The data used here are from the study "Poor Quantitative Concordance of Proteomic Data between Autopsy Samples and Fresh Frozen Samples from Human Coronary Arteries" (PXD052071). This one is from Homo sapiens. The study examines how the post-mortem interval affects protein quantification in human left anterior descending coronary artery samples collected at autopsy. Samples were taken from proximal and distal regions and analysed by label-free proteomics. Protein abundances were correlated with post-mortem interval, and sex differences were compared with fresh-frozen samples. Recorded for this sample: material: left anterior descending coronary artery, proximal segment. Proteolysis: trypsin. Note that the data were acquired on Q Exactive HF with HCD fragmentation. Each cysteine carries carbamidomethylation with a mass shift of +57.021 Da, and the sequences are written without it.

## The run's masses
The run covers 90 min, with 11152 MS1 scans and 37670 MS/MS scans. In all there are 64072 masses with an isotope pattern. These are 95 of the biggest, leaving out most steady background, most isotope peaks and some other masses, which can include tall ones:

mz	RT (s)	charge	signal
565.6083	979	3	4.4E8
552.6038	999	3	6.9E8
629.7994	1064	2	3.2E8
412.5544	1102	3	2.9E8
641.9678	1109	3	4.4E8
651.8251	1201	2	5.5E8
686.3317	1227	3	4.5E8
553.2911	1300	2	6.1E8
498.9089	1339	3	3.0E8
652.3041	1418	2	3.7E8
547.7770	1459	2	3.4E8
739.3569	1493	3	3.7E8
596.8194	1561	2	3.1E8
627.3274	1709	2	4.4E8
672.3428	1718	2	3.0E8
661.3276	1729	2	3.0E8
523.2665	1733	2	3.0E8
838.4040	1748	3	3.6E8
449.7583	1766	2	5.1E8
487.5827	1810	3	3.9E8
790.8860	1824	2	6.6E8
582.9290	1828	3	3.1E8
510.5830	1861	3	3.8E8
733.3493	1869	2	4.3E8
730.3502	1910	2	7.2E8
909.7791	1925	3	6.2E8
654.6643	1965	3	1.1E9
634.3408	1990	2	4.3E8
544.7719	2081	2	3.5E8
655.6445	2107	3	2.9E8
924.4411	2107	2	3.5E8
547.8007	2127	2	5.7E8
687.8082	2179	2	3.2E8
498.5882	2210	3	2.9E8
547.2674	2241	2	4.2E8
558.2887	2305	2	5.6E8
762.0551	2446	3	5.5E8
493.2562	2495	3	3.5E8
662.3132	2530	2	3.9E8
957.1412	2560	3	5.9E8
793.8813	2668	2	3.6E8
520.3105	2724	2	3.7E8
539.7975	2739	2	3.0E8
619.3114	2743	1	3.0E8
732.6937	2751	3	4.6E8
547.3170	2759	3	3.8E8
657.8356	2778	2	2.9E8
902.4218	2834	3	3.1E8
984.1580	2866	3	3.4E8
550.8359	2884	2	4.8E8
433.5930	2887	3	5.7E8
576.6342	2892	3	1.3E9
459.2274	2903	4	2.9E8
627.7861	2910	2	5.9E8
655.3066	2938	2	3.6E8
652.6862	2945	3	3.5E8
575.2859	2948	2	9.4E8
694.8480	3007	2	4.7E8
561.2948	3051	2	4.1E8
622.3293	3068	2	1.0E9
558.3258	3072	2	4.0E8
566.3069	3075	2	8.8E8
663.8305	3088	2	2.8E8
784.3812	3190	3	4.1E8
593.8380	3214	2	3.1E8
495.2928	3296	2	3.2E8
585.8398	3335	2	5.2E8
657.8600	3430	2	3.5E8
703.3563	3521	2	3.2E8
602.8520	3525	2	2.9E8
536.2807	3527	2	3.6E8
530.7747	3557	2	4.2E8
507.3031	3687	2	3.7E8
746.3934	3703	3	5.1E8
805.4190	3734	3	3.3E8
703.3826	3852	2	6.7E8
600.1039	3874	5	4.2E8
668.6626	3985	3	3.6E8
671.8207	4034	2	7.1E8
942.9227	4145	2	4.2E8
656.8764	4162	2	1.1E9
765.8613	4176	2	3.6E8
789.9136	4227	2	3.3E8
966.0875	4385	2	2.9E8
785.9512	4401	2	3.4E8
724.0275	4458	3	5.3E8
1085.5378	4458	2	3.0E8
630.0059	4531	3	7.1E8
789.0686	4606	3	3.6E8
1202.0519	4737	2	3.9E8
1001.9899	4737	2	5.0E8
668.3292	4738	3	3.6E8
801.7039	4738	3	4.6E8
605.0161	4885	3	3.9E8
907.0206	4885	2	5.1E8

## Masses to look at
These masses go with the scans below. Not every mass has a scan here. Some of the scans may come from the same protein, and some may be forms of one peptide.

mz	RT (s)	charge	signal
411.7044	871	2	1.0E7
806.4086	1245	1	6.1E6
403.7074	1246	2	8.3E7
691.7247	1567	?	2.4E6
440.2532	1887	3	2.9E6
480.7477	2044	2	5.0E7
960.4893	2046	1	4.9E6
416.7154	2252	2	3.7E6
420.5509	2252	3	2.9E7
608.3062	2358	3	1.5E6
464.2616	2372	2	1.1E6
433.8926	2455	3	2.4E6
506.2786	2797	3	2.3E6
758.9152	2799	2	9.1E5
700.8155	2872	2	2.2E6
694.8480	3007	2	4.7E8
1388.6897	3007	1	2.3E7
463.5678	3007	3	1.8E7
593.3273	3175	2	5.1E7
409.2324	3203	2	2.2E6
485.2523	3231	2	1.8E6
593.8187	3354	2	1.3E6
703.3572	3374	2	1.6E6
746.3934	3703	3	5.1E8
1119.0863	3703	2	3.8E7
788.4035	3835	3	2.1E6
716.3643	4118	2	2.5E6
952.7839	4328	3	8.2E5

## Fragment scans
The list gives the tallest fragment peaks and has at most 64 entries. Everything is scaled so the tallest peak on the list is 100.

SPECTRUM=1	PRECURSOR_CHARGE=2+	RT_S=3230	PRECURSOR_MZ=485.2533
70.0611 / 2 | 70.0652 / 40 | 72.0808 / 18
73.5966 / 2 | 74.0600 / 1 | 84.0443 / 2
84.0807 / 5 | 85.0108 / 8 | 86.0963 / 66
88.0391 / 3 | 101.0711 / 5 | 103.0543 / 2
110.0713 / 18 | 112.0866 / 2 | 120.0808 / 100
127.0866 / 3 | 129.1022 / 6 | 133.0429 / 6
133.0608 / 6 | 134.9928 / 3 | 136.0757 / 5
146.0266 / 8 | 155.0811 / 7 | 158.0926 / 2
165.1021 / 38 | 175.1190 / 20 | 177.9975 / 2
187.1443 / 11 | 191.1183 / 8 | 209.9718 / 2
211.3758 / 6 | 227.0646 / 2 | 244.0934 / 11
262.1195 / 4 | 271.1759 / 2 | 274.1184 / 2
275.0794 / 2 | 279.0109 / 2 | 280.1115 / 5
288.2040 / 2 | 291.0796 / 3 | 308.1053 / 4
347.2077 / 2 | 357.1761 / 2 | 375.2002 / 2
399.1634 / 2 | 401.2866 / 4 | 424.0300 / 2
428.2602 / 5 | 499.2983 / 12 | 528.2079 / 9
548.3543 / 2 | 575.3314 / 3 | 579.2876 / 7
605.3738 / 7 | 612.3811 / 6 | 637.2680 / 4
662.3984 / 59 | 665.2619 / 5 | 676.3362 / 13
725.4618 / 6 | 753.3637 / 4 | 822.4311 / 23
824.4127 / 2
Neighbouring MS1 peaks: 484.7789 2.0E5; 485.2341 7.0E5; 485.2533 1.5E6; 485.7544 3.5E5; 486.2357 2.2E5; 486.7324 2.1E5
Sequences that fit:
1) FCGGFLIR, probability 99%
Source protein: Chymase (CMA1, P23946)
Fragment matches: L/I immonium (86.10), R-NH3 immonium (112.09), F immonium (120.08), C(cam) immonium (133.04), y1-NH3 (158.09), y1 (175.12), internal GGF (262.12), y2-NH3 (271.18), internal CGG (275.08), a2 (280.11), y2 (288.20), b2 (308.11), internal GGFL (375.20), y3 (401.29), y4 (548.35), y5 (605.37), y6 (662.40), y7 (822.43)

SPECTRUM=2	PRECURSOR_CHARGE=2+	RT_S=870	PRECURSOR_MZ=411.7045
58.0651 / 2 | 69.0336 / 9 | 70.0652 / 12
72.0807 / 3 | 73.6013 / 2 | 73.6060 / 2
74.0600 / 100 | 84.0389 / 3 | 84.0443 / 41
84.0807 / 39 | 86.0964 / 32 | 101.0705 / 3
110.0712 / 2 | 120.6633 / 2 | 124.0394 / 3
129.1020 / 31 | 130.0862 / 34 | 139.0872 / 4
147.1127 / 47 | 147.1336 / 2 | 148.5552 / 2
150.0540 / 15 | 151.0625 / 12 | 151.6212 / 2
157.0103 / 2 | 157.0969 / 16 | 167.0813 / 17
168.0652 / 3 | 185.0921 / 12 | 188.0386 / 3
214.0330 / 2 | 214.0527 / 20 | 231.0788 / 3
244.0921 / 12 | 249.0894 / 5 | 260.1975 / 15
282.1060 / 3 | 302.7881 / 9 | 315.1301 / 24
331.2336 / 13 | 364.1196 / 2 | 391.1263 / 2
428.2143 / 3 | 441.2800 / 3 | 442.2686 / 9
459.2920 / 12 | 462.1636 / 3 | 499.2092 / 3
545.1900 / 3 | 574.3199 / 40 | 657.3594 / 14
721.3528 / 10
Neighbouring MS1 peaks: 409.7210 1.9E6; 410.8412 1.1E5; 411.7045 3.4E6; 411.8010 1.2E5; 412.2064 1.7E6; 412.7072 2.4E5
Sequences that fit:
1) TM[Oxidation]DQALK, probability 99%
Source protein: Isoform 2 of Tropomyosin beta chain (TPM2, P07951-2) (or a close relative)
Fragment matches: a1 (74.06), Q-NH3 immonium (84.04), K-NH3 immonium (84.08), L/I immonium (86.10), Q immonium (101.07), y1-H2O (129.10), y1-NH3 (130.09), y1 (147.11), b2-CH4SO (185.09), b2-H2O (231.08), internal DQ (244.09), b2 (249.09), y2 (260.20), internal DQA (315.13), y3 (331.23), b3 (364.12), internal M[Oxidation]DQ (391.13), internal DQAL (428.21), y4-H2O (441.28), y4-NH3 (442.27), y4 (459.29), internal M[Oxidation]DQA (462.16), y5 (574.32), y6-CH4SO (657.36), y6 (721.35)

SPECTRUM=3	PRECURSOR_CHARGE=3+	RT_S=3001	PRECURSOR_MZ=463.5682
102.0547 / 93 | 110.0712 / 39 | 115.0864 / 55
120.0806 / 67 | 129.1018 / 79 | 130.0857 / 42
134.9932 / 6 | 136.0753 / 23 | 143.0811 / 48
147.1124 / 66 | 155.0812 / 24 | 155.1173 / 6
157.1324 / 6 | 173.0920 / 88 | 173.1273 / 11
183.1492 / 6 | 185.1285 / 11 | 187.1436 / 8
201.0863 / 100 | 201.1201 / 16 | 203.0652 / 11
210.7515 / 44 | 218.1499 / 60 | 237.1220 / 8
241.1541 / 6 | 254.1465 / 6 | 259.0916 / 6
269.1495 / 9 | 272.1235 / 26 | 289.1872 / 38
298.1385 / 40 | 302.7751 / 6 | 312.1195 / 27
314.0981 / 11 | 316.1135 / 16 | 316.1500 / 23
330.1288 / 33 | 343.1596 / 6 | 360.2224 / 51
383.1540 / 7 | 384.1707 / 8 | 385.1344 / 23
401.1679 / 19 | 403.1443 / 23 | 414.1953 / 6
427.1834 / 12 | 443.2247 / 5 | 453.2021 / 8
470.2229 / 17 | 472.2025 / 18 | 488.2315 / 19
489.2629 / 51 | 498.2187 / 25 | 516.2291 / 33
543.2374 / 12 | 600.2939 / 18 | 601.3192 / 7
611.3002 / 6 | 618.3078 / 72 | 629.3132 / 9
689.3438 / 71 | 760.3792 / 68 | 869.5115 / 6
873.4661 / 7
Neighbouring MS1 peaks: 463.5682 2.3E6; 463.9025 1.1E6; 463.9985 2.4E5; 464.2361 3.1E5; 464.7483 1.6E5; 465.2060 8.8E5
Sequences that fit:
1) AEDSLLAAEEAAAK, probability 99%
Source protein: Isoform 6 of Tropomyosin alpha-1 chain (TPM1, P09493-6)
Fragment matches: E immonium (102.05), internal AA-CO (115.09), y1-H2O (129.10), y1-NH3 (130.09), internal AA (143.08), y1 (147.11), internal LA-CO (157.13), a2 (173.09), internal LA (185.13), b2 (201.09), y2-NH3 (201.12), internal DS (203.07), y2 (218.15), internal EE (259.09), internal AAE (272.12), y3 (289.19), internal DSL-H2O (298.14), internal AEE-H2O (312.12), b3 (316.11), internal DSL (316.15), internal AEE (330.13), internal EAAA (343.16), y4 (360.22), b4-H2O (385.13), internal AAEE (401.17), b4 (403.14), a5 (488.23), y5 (489.26), b5-H2O (498.22), b5 (516.23), y6-H2O (600.29), a6 (601.32), b6-H2O (611.30), y6 (618.31), b6 (629.31), y7 (689.34), y8 (760.38), y9 (873.47)

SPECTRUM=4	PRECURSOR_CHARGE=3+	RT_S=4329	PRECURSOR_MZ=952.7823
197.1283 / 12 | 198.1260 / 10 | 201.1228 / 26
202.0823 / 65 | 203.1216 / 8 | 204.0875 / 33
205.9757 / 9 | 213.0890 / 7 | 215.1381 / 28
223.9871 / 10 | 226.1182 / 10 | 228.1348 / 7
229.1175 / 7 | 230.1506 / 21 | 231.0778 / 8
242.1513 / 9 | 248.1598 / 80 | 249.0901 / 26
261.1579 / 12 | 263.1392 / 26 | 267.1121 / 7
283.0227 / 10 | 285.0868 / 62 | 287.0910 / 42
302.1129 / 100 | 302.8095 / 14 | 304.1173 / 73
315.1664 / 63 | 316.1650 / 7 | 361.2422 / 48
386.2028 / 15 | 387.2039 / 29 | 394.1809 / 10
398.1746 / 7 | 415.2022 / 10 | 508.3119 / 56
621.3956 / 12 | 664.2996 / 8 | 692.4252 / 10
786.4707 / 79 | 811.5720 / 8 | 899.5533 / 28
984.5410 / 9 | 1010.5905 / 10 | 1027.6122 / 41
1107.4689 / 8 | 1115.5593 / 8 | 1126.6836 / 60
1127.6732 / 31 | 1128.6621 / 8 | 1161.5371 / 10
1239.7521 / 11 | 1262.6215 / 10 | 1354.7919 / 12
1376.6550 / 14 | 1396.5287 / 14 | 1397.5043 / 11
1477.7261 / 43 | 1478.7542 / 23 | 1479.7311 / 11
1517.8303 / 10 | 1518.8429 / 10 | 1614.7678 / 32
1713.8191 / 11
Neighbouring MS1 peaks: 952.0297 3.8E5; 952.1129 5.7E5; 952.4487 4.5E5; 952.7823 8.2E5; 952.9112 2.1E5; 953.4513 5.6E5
Sequences that fit:
1) WN[Deamidated]ITM[Oxidation]ESYVVHTNYDEYAIFLTK selected as M+2, probability 90%
Source protein: Protein AMBP (AMBP, P02760)
Fragment matches: y2-H2O (230.15), y2 (248.16), b2-NH3 (285.09), b2 (302.11), y3 (361.24), a3 (387.20), b3-NH3 (398.17), b3 (415.20), y4 (508.31), y5 (621.40), y6 (692.43), y8 (984.54), y19-NH3 2+ (1161.54), y10 (1262.62), y11 (1376.66), y12 (1477.73), y13 (1614.77), y14 (1713.82)

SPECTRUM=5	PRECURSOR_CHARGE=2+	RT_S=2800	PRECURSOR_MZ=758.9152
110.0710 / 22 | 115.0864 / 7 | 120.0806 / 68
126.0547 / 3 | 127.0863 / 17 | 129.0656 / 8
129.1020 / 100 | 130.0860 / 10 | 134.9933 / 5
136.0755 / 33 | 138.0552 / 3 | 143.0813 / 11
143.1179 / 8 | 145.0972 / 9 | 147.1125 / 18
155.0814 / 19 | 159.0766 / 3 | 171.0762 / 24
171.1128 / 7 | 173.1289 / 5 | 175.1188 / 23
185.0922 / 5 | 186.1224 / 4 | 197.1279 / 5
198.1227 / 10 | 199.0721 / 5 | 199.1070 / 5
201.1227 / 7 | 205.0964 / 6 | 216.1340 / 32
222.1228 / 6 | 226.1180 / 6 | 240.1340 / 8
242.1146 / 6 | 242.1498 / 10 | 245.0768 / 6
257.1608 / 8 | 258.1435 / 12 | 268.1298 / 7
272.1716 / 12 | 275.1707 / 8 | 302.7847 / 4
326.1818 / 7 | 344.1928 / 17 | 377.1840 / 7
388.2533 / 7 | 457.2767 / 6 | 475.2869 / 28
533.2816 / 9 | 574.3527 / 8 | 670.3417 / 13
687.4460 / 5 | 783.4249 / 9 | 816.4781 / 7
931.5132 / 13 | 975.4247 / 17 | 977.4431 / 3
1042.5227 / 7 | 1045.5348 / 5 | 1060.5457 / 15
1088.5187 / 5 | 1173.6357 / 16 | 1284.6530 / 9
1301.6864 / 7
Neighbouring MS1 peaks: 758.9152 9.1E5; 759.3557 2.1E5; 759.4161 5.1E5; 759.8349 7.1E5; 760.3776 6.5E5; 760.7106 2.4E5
Sequences that fit:
1) SKQLEDELVSLQK, probability 99%
Source protein: Tropomyosin alpha-1 chain (TPM1, P09493)
Fragment matches: y1-H2O (129.10), y1-NH3 (130.09), y1 (147.11), b2-H2O (198.12), b2-NH3 (199.11), b2 (216.13), y2-H2O (257.16), y2-NH3 (258.14), y2 (275.17), b3-H2O (326.18), b3 (344.19), y3 (388.25), b4 (457.28), y4 (475.29), y5 (574.35), y6 (687.45), y7 (816.48), y8 (931.51), b9 (1042.52), y9 (1060.55), y10 (1173.64), y11-NH3 (1284.65), y11 (1301.69)

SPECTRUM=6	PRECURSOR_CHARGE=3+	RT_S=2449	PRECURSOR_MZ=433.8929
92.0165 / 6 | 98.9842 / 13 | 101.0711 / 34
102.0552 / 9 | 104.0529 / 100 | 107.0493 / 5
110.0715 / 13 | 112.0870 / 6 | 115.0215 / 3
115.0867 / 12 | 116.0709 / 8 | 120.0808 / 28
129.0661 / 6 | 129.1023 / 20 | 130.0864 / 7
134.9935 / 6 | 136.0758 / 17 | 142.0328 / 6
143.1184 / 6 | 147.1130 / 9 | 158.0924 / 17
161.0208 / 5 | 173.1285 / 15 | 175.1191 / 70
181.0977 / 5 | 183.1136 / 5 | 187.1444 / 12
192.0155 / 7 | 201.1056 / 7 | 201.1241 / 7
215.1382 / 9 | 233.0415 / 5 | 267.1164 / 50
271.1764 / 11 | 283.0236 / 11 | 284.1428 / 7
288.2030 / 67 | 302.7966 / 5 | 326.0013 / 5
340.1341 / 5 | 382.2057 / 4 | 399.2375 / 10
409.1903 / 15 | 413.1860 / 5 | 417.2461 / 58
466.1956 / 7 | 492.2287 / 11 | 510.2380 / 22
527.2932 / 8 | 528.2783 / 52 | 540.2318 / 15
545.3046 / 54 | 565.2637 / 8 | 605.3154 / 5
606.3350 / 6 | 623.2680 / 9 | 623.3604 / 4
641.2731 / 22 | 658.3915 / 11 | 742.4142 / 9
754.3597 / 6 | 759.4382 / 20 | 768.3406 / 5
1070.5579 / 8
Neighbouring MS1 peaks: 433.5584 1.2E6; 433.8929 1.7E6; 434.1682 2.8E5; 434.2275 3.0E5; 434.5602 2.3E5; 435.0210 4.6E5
Sequences that fit:
1) QDPWNLPSSVR selected as M+1, probability 45%
2) something unlisted, probability 55%
Source protein: Phosphatidylinositol 3,4,5-trisphosphate-dependent Rac exchanger 2 protein (PREX2, Q70Z35), if the peptide is right
Fragment matches: a1 (101.07), R-NH3 immonium (112.09), y1-NH3 (158.09), y1 (175.12), y5-H2O (527.29), y9 2+ (528.28), y5 (545.30), b5-H2O (623.27), b5 (641.27), y6 (658.39), b6 (754.36)

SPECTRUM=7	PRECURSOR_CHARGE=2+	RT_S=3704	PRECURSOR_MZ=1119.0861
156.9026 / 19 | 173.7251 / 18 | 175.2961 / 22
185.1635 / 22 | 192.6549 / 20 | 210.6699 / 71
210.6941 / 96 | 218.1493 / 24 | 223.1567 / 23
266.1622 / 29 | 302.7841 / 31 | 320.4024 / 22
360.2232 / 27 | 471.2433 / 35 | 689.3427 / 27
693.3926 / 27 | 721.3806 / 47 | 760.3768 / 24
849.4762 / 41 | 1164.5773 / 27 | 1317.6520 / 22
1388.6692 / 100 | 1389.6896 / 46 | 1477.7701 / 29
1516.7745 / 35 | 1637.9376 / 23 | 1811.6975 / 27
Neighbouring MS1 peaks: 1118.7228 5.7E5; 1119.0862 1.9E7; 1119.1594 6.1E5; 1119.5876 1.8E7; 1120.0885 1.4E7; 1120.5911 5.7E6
Relative to scan 3, the neutral mass is about 848.47 Da heavier. The peaks in common include scan 3's y2, y4, y7 and y8. Moved by the same mass: that scan's b3 to 1164.58 (b10 here), b6 to 1477.77 (b13 here).
Sequences that fit:
1) VLEELHKAEDSLLAAEEAAAK, probability 90%
Source protein: Isoform 6 of Tropomyosin alpha-1 chain (TPM1, P09493-6)
Fragment matches: a2 (185.16), y2 (218.15), y4 (360.22), b4 (471.24), y7 (689.34), a6 (693.39), b6 (721.38), y8 (760.38), b7 (849.48), b10 (1164.58), y13 (1317.65), y14 (1388.67), b13 (1477.77), y15 (1516.77)

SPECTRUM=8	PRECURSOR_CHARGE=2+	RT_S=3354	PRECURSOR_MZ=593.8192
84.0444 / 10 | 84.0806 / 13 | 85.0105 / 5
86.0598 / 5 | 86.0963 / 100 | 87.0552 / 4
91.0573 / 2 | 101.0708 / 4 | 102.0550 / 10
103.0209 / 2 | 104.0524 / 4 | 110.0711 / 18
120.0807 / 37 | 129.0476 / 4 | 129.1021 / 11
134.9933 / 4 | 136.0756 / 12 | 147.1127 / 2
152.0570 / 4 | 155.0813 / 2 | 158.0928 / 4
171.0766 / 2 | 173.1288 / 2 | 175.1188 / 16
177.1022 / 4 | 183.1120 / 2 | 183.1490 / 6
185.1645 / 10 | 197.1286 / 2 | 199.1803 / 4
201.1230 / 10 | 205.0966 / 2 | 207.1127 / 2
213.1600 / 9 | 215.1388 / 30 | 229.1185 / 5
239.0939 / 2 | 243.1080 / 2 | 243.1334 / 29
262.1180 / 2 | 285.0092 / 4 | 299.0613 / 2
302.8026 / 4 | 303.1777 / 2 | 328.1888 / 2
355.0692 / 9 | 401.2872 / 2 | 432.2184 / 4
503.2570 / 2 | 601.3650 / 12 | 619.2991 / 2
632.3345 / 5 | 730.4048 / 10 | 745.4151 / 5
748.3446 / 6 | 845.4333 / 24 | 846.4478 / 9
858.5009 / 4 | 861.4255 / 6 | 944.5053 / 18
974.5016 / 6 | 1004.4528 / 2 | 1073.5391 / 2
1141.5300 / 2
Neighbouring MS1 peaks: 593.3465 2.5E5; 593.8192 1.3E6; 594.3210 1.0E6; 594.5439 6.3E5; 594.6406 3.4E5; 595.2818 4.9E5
Sequences that fit:
1) LEVN[Deamidated]EAELLR, probability 99%
Source protein: Caveolae-associated protein 1 (CAVIN1, Q6NZI2)
Fragment matches: E-H2O immonium (84.04), L/I immonium (86.10), E immonium (102.06), y1-NH3 (158.09), y1 (175.12), internal EV-CO (201.12), a2 (215.14), internal EV (229.12), b2 (243.13), y3 (401.29), y5 (601.37), y6 (730.40), y7 (845.43), y8 (944.51), y9 (1073.54)

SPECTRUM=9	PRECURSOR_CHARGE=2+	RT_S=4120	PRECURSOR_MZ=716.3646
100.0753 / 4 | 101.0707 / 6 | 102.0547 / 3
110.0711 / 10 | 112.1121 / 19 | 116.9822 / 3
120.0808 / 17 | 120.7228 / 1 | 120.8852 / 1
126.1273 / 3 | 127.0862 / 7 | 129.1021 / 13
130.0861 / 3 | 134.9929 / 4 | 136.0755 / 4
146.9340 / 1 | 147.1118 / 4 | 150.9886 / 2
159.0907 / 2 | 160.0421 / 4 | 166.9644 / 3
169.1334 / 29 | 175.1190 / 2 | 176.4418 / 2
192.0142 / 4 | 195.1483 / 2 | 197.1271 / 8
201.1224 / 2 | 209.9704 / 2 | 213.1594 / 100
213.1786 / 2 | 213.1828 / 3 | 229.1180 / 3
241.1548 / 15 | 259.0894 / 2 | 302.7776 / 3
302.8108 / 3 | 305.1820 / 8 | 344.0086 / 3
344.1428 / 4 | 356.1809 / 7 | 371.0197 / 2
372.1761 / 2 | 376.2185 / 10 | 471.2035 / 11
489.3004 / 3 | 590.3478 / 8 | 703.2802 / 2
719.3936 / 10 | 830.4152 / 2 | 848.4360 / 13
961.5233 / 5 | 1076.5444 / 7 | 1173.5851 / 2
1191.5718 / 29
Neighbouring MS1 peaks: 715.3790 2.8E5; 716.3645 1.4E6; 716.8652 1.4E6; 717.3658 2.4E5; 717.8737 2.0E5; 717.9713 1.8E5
Sequences that fit:
1) [Delta:H(2)C(2)]-TIDDLEETLASAK, probability 75%
2) something unlisted, probability 25%
Source protein: Isoform 2 of Tropomyosin beta chain (TPM2, P07951-2) (or a close relative), if the peptide is right
Fragment matches: a1 (100.08), E immonium (102.05), y1-H2O (129.10), y1-NH3 (130.09), y1 (147.11), y2-NH3 (201.12), a2 (213.16), internal ID (229.12), b2 (241.15), internal EE (259.09), y3 (305.18), internal IDD (344.14), b3 (356.18), internal LEE (372.18), y4 (376.22), b4 (471.20), y5 (489.30), y6 (590.35), y7 (719.39), y8-H2O (830.42), y8 (848.44), y9 (961.52), y10 (1076.54), y11 (1191.57)

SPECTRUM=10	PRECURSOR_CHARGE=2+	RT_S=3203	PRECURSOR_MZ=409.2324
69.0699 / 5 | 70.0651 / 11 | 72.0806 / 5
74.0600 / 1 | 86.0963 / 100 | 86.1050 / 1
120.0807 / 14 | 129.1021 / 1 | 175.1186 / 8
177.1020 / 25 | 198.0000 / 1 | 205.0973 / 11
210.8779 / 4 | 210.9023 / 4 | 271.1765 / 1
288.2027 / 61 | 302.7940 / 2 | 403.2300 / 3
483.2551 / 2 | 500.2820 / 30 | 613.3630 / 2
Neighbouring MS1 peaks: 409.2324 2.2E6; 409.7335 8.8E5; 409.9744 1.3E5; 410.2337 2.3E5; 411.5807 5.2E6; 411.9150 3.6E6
Sequences that fit:
1) GFIPN[Deamidated]IR, probability 99%
Source protein: Fibrillin-1 (FBN1, P35555) (or a close relative)
Fragment matches: P immonium (70.07), L/I immonium (86.10), F immonium (120.08), y1 (175.12), a2 (177.10), b2 (205.10), y2-NH3 (271.18), y2 (288.20), y3 (403.23), y4-NH3 (483.26), y4 (500.28), y5 (613.36)

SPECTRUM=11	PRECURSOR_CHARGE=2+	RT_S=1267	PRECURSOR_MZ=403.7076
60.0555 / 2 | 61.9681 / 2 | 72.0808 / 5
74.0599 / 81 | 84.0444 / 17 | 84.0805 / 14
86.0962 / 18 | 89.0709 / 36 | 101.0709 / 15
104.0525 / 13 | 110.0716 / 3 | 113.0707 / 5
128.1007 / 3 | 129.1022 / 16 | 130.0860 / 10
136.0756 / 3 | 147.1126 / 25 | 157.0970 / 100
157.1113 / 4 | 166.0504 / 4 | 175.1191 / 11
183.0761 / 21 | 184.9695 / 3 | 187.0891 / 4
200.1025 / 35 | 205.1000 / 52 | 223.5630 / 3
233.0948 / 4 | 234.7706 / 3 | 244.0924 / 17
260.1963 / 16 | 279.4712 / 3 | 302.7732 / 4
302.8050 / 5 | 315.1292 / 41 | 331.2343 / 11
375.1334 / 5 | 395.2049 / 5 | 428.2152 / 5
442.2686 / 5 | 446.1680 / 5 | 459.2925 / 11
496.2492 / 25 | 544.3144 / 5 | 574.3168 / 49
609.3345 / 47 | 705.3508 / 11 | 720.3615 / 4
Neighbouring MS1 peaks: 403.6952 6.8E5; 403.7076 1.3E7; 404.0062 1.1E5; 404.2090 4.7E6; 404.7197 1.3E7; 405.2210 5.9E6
Relative to scan 2, the neutral mass is about 15.99 Da lighter. The peaks in common include scan 2's y1, y2, y3, y4 and y5. Shifted by that mass: that scan's b2 to 233.09, y6 to 705.35.
Sequences that fit:
1) TMDQALK, probability 99%
Source protein: Isoform 2 of Tropomyosin beta chain (TPM2, P07951-2) (or a close relative)
Fragment matches: a1 (74.06), Q-NH3 immonium (84.04), K-NH3 immonium (84.08), L/I immonium (86.10), Q immonium (101.07), M immonium (104.05), y1-H2O (129.10), y1-NH3 (130.09), y1 (147.11), a2 (205.10), b2 (233.09), y2 (260.20), internal DQA (315.13), y3 (331.23), internal MDQ (375.13), internal DQAL (428.22), y4-NH3 (442.27), internal MDQA (446.17), y4 (459.29), y5 (574.32), y6 (705.35)

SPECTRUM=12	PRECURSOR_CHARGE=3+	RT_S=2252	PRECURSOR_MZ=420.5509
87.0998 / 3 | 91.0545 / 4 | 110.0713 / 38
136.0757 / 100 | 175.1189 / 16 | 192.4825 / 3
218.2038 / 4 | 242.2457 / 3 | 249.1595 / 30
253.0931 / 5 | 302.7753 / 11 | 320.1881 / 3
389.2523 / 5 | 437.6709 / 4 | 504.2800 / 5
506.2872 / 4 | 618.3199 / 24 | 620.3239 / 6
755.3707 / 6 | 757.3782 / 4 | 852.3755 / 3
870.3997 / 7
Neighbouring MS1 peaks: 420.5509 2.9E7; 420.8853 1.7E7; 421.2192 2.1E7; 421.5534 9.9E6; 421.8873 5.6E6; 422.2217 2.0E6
Sequences that fit:
1) LYLDHNN[Deamidated]LTR, probability 95%
Source protein: Fibromodulin (FMOD, Q06828)
Fragment matches: H immonium (110.07), Y immonium (136.08), y1 (175.12), a2 (249.16), internal DH (253.09), y3 (389.25), y4 (504.28), y5 (618.32), y6 (755.37), y7 (870.40)

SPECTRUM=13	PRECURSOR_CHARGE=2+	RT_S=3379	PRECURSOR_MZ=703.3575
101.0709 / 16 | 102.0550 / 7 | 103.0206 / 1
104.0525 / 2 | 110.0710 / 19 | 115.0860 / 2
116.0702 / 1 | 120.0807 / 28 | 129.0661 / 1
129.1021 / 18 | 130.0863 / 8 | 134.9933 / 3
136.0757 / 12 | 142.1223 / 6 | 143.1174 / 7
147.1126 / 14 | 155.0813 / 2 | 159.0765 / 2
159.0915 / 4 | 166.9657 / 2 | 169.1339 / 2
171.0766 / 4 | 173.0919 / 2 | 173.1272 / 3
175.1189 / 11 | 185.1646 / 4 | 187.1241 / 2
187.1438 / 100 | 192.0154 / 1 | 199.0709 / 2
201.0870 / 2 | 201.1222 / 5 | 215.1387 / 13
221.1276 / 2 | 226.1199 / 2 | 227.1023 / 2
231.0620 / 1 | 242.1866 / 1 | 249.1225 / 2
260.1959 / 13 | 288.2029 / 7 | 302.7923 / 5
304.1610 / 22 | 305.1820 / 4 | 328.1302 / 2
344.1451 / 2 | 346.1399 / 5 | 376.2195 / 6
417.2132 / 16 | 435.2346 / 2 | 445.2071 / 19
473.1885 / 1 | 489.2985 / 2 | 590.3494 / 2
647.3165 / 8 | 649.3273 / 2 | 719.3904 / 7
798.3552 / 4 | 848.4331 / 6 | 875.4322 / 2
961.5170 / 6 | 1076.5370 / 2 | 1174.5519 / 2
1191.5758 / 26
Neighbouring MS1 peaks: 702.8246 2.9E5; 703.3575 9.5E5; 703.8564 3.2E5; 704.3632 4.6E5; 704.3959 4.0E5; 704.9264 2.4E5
Sequences that fit:
1) TIDDLEETLASAK, probability 99%
Source protein: Isoform 2 of Tropomyosin beta chain (TPM2, P07951-2) (or a close relative)
Fragment matches: E immonium (102.06), y1-H2O (129.10), y1-NH3 (130.09), y1 (147.11), internal AS (159.08), a2 (187.14), y2-NH3 (201.12), b2 (215.14), internal DD (231.06), y3 (305.18), internal IDD (344.15), y4 (376.22), internal DDLE (473.19), y5 (489.30), y6 (590.35), y7 (719.39), b7-H2O (798.36), y8 (848.43), y9 (961.52), y10 (1076.54), y11-NH3 (1174.55), y11 (1191.58)

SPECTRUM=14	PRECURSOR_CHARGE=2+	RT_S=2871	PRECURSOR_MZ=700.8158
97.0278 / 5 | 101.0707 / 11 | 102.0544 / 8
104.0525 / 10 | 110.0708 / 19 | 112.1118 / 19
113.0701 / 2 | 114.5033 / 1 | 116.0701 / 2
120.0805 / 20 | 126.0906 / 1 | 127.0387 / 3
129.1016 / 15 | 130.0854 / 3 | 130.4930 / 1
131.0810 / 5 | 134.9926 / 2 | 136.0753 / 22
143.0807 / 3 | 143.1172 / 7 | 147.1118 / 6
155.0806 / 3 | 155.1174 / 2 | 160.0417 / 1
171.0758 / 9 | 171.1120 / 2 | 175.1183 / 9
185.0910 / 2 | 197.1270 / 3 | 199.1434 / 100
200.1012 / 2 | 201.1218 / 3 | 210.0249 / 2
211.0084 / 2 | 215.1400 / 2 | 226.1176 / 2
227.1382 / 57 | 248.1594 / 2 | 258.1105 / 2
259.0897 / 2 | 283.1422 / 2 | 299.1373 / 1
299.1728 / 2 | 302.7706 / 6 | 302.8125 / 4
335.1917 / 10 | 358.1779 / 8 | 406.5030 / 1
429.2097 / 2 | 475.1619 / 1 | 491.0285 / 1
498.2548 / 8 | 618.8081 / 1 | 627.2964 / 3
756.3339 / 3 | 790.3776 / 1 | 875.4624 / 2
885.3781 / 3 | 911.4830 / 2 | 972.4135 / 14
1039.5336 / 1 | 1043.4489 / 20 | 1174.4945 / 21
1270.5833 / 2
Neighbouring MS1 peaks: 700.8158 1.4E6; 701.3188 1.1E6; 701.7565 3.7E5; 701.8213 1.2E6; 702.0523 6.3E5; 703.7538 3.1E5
Sequences that fit:
1) [Delta:H(2)C(2)]-SLMASEEEYSTK, probability 80%
2) something unlisted, probability 20%
Source protein: Isoform 2 of Tropomyosin beta chain (TPM2, P07951-2) (or a close relative), if the peptide is right
Fragment matches: E immonium (102.05), M immonium (104.05), y1-H2O (129.10), y1-NH3 (130.09), Y immonium (136.08), y1 (147.11), a2 (199.14), b2 (227.14), y2 (248.16), internal EE (259.09), y3 (335.19), b3 (358.18), b4 (429.21), internal SEEE (475.16), y4 (498.25), y5 (627.30), y6 (756.33), y7 (885.38), y8 (972.41), y9 (1043.45), y10 (1174.49)

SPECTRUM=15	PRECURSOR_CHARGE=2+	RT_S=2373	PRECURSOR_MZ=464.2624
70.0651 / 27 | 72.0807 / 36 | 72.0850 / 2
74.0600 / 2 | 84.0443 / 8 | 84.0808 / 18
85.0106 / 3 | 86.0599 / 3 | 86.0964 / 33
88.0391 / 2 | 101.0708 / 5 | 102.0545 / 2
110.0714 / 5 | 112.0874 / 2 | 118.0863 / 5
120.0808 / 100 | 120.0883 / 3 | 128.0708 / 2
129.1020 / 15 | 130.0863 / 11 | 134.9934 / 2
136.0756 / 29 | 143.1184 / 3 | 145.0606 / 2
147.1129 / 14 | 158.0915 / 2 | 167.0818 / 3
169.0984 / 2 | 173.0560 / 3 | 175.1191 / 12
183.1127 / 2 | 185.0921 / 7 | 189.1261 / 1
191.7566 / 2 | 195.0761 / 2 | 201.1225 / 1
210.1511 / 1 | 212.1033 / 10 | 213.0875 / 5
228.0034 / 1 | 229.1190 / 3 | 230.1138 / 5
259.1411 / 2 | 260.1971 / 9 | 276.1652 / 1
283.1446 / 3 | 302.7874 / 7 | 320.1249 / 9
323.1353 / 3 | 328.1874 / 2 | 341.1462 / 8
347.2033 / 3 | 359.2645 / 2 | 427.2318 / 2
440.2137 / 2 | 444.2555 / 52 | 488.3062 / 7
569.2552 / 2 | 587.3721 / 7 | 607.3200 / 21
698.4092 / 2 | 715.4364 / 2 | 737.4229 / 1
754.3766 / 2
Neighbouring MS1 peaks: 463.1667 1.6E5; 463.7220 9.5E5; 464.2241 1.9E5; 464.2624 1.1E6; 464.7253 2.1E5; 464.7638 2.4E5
Sequences that fit:
1) [Delta:H(2)C(2)]-EGQVEVLK, probability 85%
2) something unlisted, probability 15%
Source protein: Caveolae-associated protein 1 (CAVIN1, Q6NZI2)
Fragment matches: V immonium (72.08), E-H2O immonium (84.04), K-NH3 immonium (84.08), L/I immonium (86.10), Q immonium (101.07), E immonium (102.05), a1 (128.07), y1-H2O (129.10), y1-NH3 (130.09), y1 (147.11), a2 (185.09), b2-H2O (195.08), b2 (213.09), y2 (260.20), b3-H2O (323.14), internal VEV (328.19), b3 (341.15), y3 (359.26), b4 (440.21), y4 (488.31), b5 (569.26), y5 (587.37), y6-NH3 (698.41), y6 (715.44)

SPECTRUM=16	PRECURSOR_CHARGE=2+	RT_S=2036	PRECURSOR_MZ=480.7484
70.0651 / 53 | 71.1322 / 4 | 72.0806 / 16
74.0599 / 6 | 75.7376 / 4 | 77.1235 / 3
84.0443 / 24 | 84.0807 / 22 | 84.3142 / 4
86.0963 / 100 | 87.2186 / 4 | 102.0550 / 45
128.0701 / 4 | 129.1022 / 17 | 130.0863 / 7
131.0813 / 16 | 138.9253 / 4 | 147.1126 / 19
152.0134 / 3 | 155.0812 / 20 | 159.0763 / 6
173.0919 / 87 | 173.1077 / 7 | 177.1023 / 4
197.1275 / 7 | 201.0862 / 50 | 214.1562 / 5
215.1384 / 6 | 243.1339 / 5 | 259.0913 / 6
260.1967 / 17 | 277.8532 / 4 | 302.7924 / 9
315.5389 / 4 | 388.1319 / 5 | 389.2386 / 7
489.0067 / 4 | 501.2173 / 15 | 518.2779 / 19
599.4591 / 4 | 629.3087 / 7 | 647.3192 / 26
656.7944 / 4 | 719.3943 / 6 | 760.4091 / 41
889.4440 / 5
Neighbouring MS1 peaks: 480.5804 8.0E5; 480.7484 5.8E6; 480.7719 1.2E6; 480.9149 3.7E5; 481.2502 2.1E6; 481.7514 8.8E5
Sequences that fit:
1) AELEEELK, probability 99%
Source protein: Tropomyosin alpha-1 chain (TPM1, P09493) (or a close relative)
Fragment matches: E-H2O immonium (84.04), K-NH3 immonium (84.08), L/I immonium (86.10), E immonium (102.06), y1-H2O (129.10), y1-NH3 (130.09), y1 (147.11), a2 (173.09), b2 (201.09), internal EL-CO (215.14), internal EL (243.13), internal EE (259.09), y2 (260.20), internal EEE (388.13), y3 (389.24), internal ELEE (501.22), y4 (518.28), y5-H2O (629.31), y5 (647.32), y6 (760.41), y7 (889.44)

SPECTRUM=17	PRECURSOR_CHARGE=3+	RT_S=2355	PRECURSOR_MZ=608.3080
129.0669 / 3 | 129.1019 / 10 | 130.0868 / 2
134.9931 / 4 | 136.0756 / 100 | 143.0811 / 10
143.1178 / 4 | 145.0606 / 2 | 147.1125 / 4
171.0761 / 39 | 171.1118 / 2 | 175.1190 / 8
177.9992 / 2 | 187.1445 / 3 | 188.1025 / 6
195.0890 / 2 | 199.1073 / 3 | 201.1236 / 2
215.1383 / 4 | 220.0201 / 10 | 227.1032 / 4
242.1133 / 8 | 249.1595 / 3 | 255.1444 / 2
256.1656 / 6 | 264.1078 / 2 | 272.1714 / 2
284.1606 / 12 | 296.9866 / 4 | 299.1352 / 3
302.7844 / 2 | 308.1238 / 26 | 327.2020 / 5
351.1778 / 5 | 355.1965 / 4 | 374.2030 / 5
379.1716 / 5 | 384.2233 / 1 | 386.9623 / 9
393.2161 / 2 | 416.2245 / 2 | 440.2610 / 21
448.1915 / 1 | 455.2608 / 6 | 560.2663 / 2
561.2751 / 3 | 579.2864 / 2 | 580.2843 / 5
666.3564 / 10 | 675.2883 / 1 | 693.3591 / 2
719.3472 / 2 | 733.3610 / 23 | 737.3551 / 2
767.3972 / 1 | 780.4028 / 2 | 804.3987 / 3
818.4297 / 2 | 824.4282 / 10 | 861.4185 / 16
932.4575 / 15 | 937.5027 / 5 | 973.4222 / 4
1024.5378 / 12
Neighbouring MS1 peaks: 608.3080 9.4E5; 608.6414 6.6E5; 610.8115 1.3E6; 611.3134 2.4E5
Sequences that fit:
1) SGYIPSGHSLGTPEPAPR, probability 99%
Source protein: Tensin-1 (TNS1, Q9HBL0)
Fragment matches: Y immonium (136.08), internal LG-CO (143.12), b2 (145.06), internal LG (171.11), y1 (175.12), internal GH (195.09), internal TP (199.11), internal SL (201.12), internal PE (227.10), internal PSG (242.11), y2-NH3 (255.14), y2 (272.17), b3 (308.12), internal IPSG (355.20), internal PSGH (379.17), y4 (440.26), b12 2+ (579.29), y6 (666.36), y7 (767.40), y8 (824.43), y9 (937.50), y10 (1024.54)

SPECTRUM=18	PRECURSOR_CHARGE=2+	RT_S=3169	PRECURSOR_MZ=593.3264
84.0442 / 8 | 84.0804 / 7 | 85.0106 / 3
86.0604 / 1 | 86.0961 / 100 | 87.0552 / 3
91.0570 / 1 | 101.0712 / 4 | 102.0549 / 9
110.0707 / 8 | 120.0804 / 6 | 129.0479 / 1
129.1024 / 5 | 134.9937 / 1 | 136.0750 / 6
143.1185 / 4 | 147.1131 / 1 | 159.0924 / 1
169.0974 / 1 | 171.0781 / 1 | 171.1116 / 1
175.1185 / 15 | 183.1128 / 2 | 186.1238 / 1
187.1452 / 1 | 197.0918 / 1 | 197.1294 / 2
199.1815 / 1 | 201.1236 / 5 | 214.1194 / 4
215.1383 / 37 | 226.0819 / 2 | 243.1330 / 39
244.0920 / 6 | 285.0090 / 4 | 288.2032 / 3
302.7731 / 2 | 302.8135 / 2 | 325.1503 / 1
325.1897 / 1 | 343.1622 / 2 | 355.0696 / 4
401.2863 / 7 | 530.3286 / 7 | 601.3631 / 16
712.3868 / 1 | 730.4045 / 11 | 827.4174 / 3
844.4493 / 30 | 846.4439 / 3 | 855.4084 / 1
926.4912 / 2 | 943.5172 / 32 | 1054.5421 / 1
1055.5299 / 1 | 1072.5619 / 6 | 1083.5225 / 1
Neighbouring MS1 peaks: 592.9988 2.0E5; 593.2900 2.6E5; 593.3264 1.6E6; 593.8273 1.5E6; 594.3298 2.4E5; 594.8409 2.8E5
Against scan 8, the neutral mass is about 0.99 Da lighter. Recurring here: scan 8's b2, y1, y3, y5 and y6. Moved by the same mass: that scan's y7 to 844.45, y8 to 943.52, y9 to 1072.56.
Sequences that fit:
1) LEVNEAELLR, probability 99%
Source protein: Caveolae-associated protein 1 (CAVIN1, Q6NZI2)
Fragment matches: E-H2O immonium (84.04), L/I immonium (86.10), N immonium (87.06), E immonium (102.05), y1 (175.12), internal VN-CO (186.12), internal VN (214.12), a2 (215.14), internal NE-H2O (226.08), b2 (243.13), internal NE (244.09), y2 (288.20), internal EVN-H2O (325.15), internal EVN (343.16), y3 (401.29), y4 (530.33), y5 (601.36), y6 (730.40), y7-NH3 (827.42), y7 (844.45), y8-NH3 (926.49), y8 (943.52), y9-H2O (1054.54), y9-NH3 (1055.53), y9 (1072.56)

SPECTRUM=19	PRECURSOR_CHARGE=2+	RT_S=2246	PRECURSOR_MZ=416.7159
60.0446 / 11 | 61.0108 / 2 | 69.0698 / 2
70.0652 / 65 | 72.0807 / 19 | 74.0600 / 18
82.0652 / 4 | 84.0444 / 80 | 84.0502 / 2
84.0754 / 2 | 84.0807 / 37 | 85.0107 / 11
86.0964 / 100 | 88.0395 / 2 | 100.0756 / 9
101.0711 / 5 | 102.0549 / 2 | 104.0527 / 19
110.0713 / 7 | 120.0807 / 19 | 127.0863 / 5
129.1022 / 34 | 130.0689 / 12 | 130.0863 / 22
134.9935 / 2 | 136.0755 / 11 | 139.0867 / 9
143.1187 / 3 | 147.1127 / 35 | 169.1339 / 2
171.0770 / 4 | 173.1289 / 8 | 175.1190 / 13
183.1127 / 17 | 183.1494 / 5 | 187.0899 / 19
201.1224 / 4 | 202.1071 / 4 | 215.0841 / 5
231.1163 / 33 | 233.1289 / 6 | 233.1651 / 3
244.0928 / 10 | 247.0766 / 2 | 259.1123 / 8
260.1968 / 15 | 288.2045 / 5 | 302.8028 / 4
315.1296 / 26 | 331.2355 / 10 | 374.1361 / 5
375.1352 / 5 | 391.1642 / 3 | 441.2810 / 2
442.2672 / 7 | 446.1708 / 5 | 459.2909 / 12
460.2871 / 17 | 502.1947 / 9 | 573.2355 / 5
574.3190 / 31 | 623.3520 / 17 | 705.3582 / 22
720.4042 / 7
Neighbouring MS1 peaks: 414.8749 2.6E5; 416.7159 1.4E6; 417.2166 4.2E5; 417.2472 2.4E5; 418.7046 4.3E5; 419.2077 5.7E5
Compared with scan 11, this peptide measures about 26.02 Da heavier. Shared peaks include that scan's y1, y2, y3, y4, y5 and y6. Moved by the same mass: scan 11's b2 to 259.11.
Sequences that fit:
1) [Delta:H(2)C(2)]-TMDQALK, probability 90%
Source protein: Isoform 2 of Tropomyosin beta chain (TPM2, P07951-2) (or a close relative)
Fragment matches: T immonium (74.06), Q-NH3 immonium (84.04), K-NH3 immonium (84.08), L/I immonium (86.10), D immonium (88.04), a1 (100.08), Q immonium (101.07), M immonium (104.05), y1-H2O (129.10), y1-NH3 (130.09), y1 (147.11), a2 (231.12), b2 (259.11), y2 (260.20), internal DQA (315.13), y3 (331.24), b3 (374.14), internal MDQ (375.14), y4-H2O (441.28), y4-NH3 (442.27), internal MDQA (446.17), y4 (459.29), b4 (502.19), b5 (573.24), y5 (574.32), y6 (705.36)

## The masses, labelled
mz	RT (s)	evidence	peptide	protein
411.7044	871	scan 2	TM[Oxidation]DQALK	TPM2 (or a close relative)
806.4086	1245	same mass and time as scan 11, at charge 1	TMDQALK	TPM2 (or a close relative)
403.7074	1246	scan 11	TMDQALK	TPM2 (or a close relative)
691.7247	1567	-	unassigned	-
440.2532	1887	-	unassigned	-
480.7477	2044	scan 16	AELEEELK	TPM1 (or a close relative)
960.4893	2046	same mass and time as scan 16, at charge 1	AELEEELK	TPM1 (or a close relative)
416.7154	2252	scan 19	[Delta:H(2)C(2)]-TMDQALK	TPM2 (or a close relative)
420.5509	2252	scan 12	LYLDHNN[Deamidated]LTR	FMOD
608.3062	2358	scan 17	SGYIPSGHSLGTPEPAPR	TNS1
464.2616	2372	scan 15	[Delta:H(2)C(2)]-EGQVEVLK	CAVIN1
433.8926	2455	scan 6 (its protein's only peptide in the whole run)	QDPWNLPSSVR selected as M+1 (only a guess)	PREX2, if the peptide is right (rests on one peptide)
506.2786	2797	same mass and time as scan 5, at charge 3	SKQLEDELVSLQK	TPM1
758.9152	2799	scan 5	SKQLEDELVSLQK	TPM1
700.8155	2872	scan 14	[Delta:H(2)C(2)]-SLMASEEEYSTK (uncertain)	TPM2 (or a close relative), if the peptide is right
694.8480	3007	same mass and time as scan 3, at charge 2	AEDSLLAAEEAAAK	TPM1
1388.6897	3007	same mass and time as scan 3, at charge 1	AEDSLLAAEEAAAK	TPM1
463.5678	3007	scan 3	AEDSLLAAEEAAAK	TPM1
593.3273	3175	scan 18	LEVNEAELLR	CAVIN1
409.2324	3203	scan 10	GFIPN[Deamidated]IR	FBN1 (or a close relative)
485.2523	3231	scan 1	FCGGFLIR	CMA1
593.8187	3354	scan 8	LEVN[Deamidated]EAELLR	CAVIN1
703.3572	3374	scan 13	TIDDLEETLASAK	TPM2 (or a close relative)
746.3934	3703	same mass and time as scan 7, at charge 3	VLEELHKAEDSLLAAEEAAAK	TPM1
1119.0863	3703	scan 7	VLEELHKAEDSLLAAEEAAAK	TPM1
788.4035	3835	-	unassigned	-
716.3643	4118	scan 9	[Delta:H(2)C(2)]-TIDDLEETLASAK (uncertain)	TPM2 (or a close relative), if the peptide is right
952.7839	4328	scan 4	WN[Deamidated]ITM[Oxidation]ESYVVHTNYDEYAIFLTK selected as M+2	AMBP

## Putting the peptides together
- Scans 2, 11, 13 and 19: 2 peptides of Isoform 2 of Tropomyosin beta chain (TPM2, P07951-2). These scans cover residues 199-205 and 252-264 of its 284 residues. Each could also come from a close relative. Scans 9 and 14 may belong here too.
- Scans 3 and 7: 2 peptides of Isoform 6 of Tropomyosin alpha-1 chain (TPM1, P09493-6). These scans cover residues 60-80 of its 284 residues.
- Scans 5 and 16: 2 peptides of Tropomyosin alpha-1 chain (TPM1, P09493). These scans cover residues 36-48 and 191-198 of its 284 residues. 1 of the peptides could also come from a close relative.
- Scans 8, 15 and 18: 2 peptides of Caveolae-associated protein 1 (CAVIN1, Q6NZI2). These scans cover residues 138-147 and 330-337 of its 390 residues.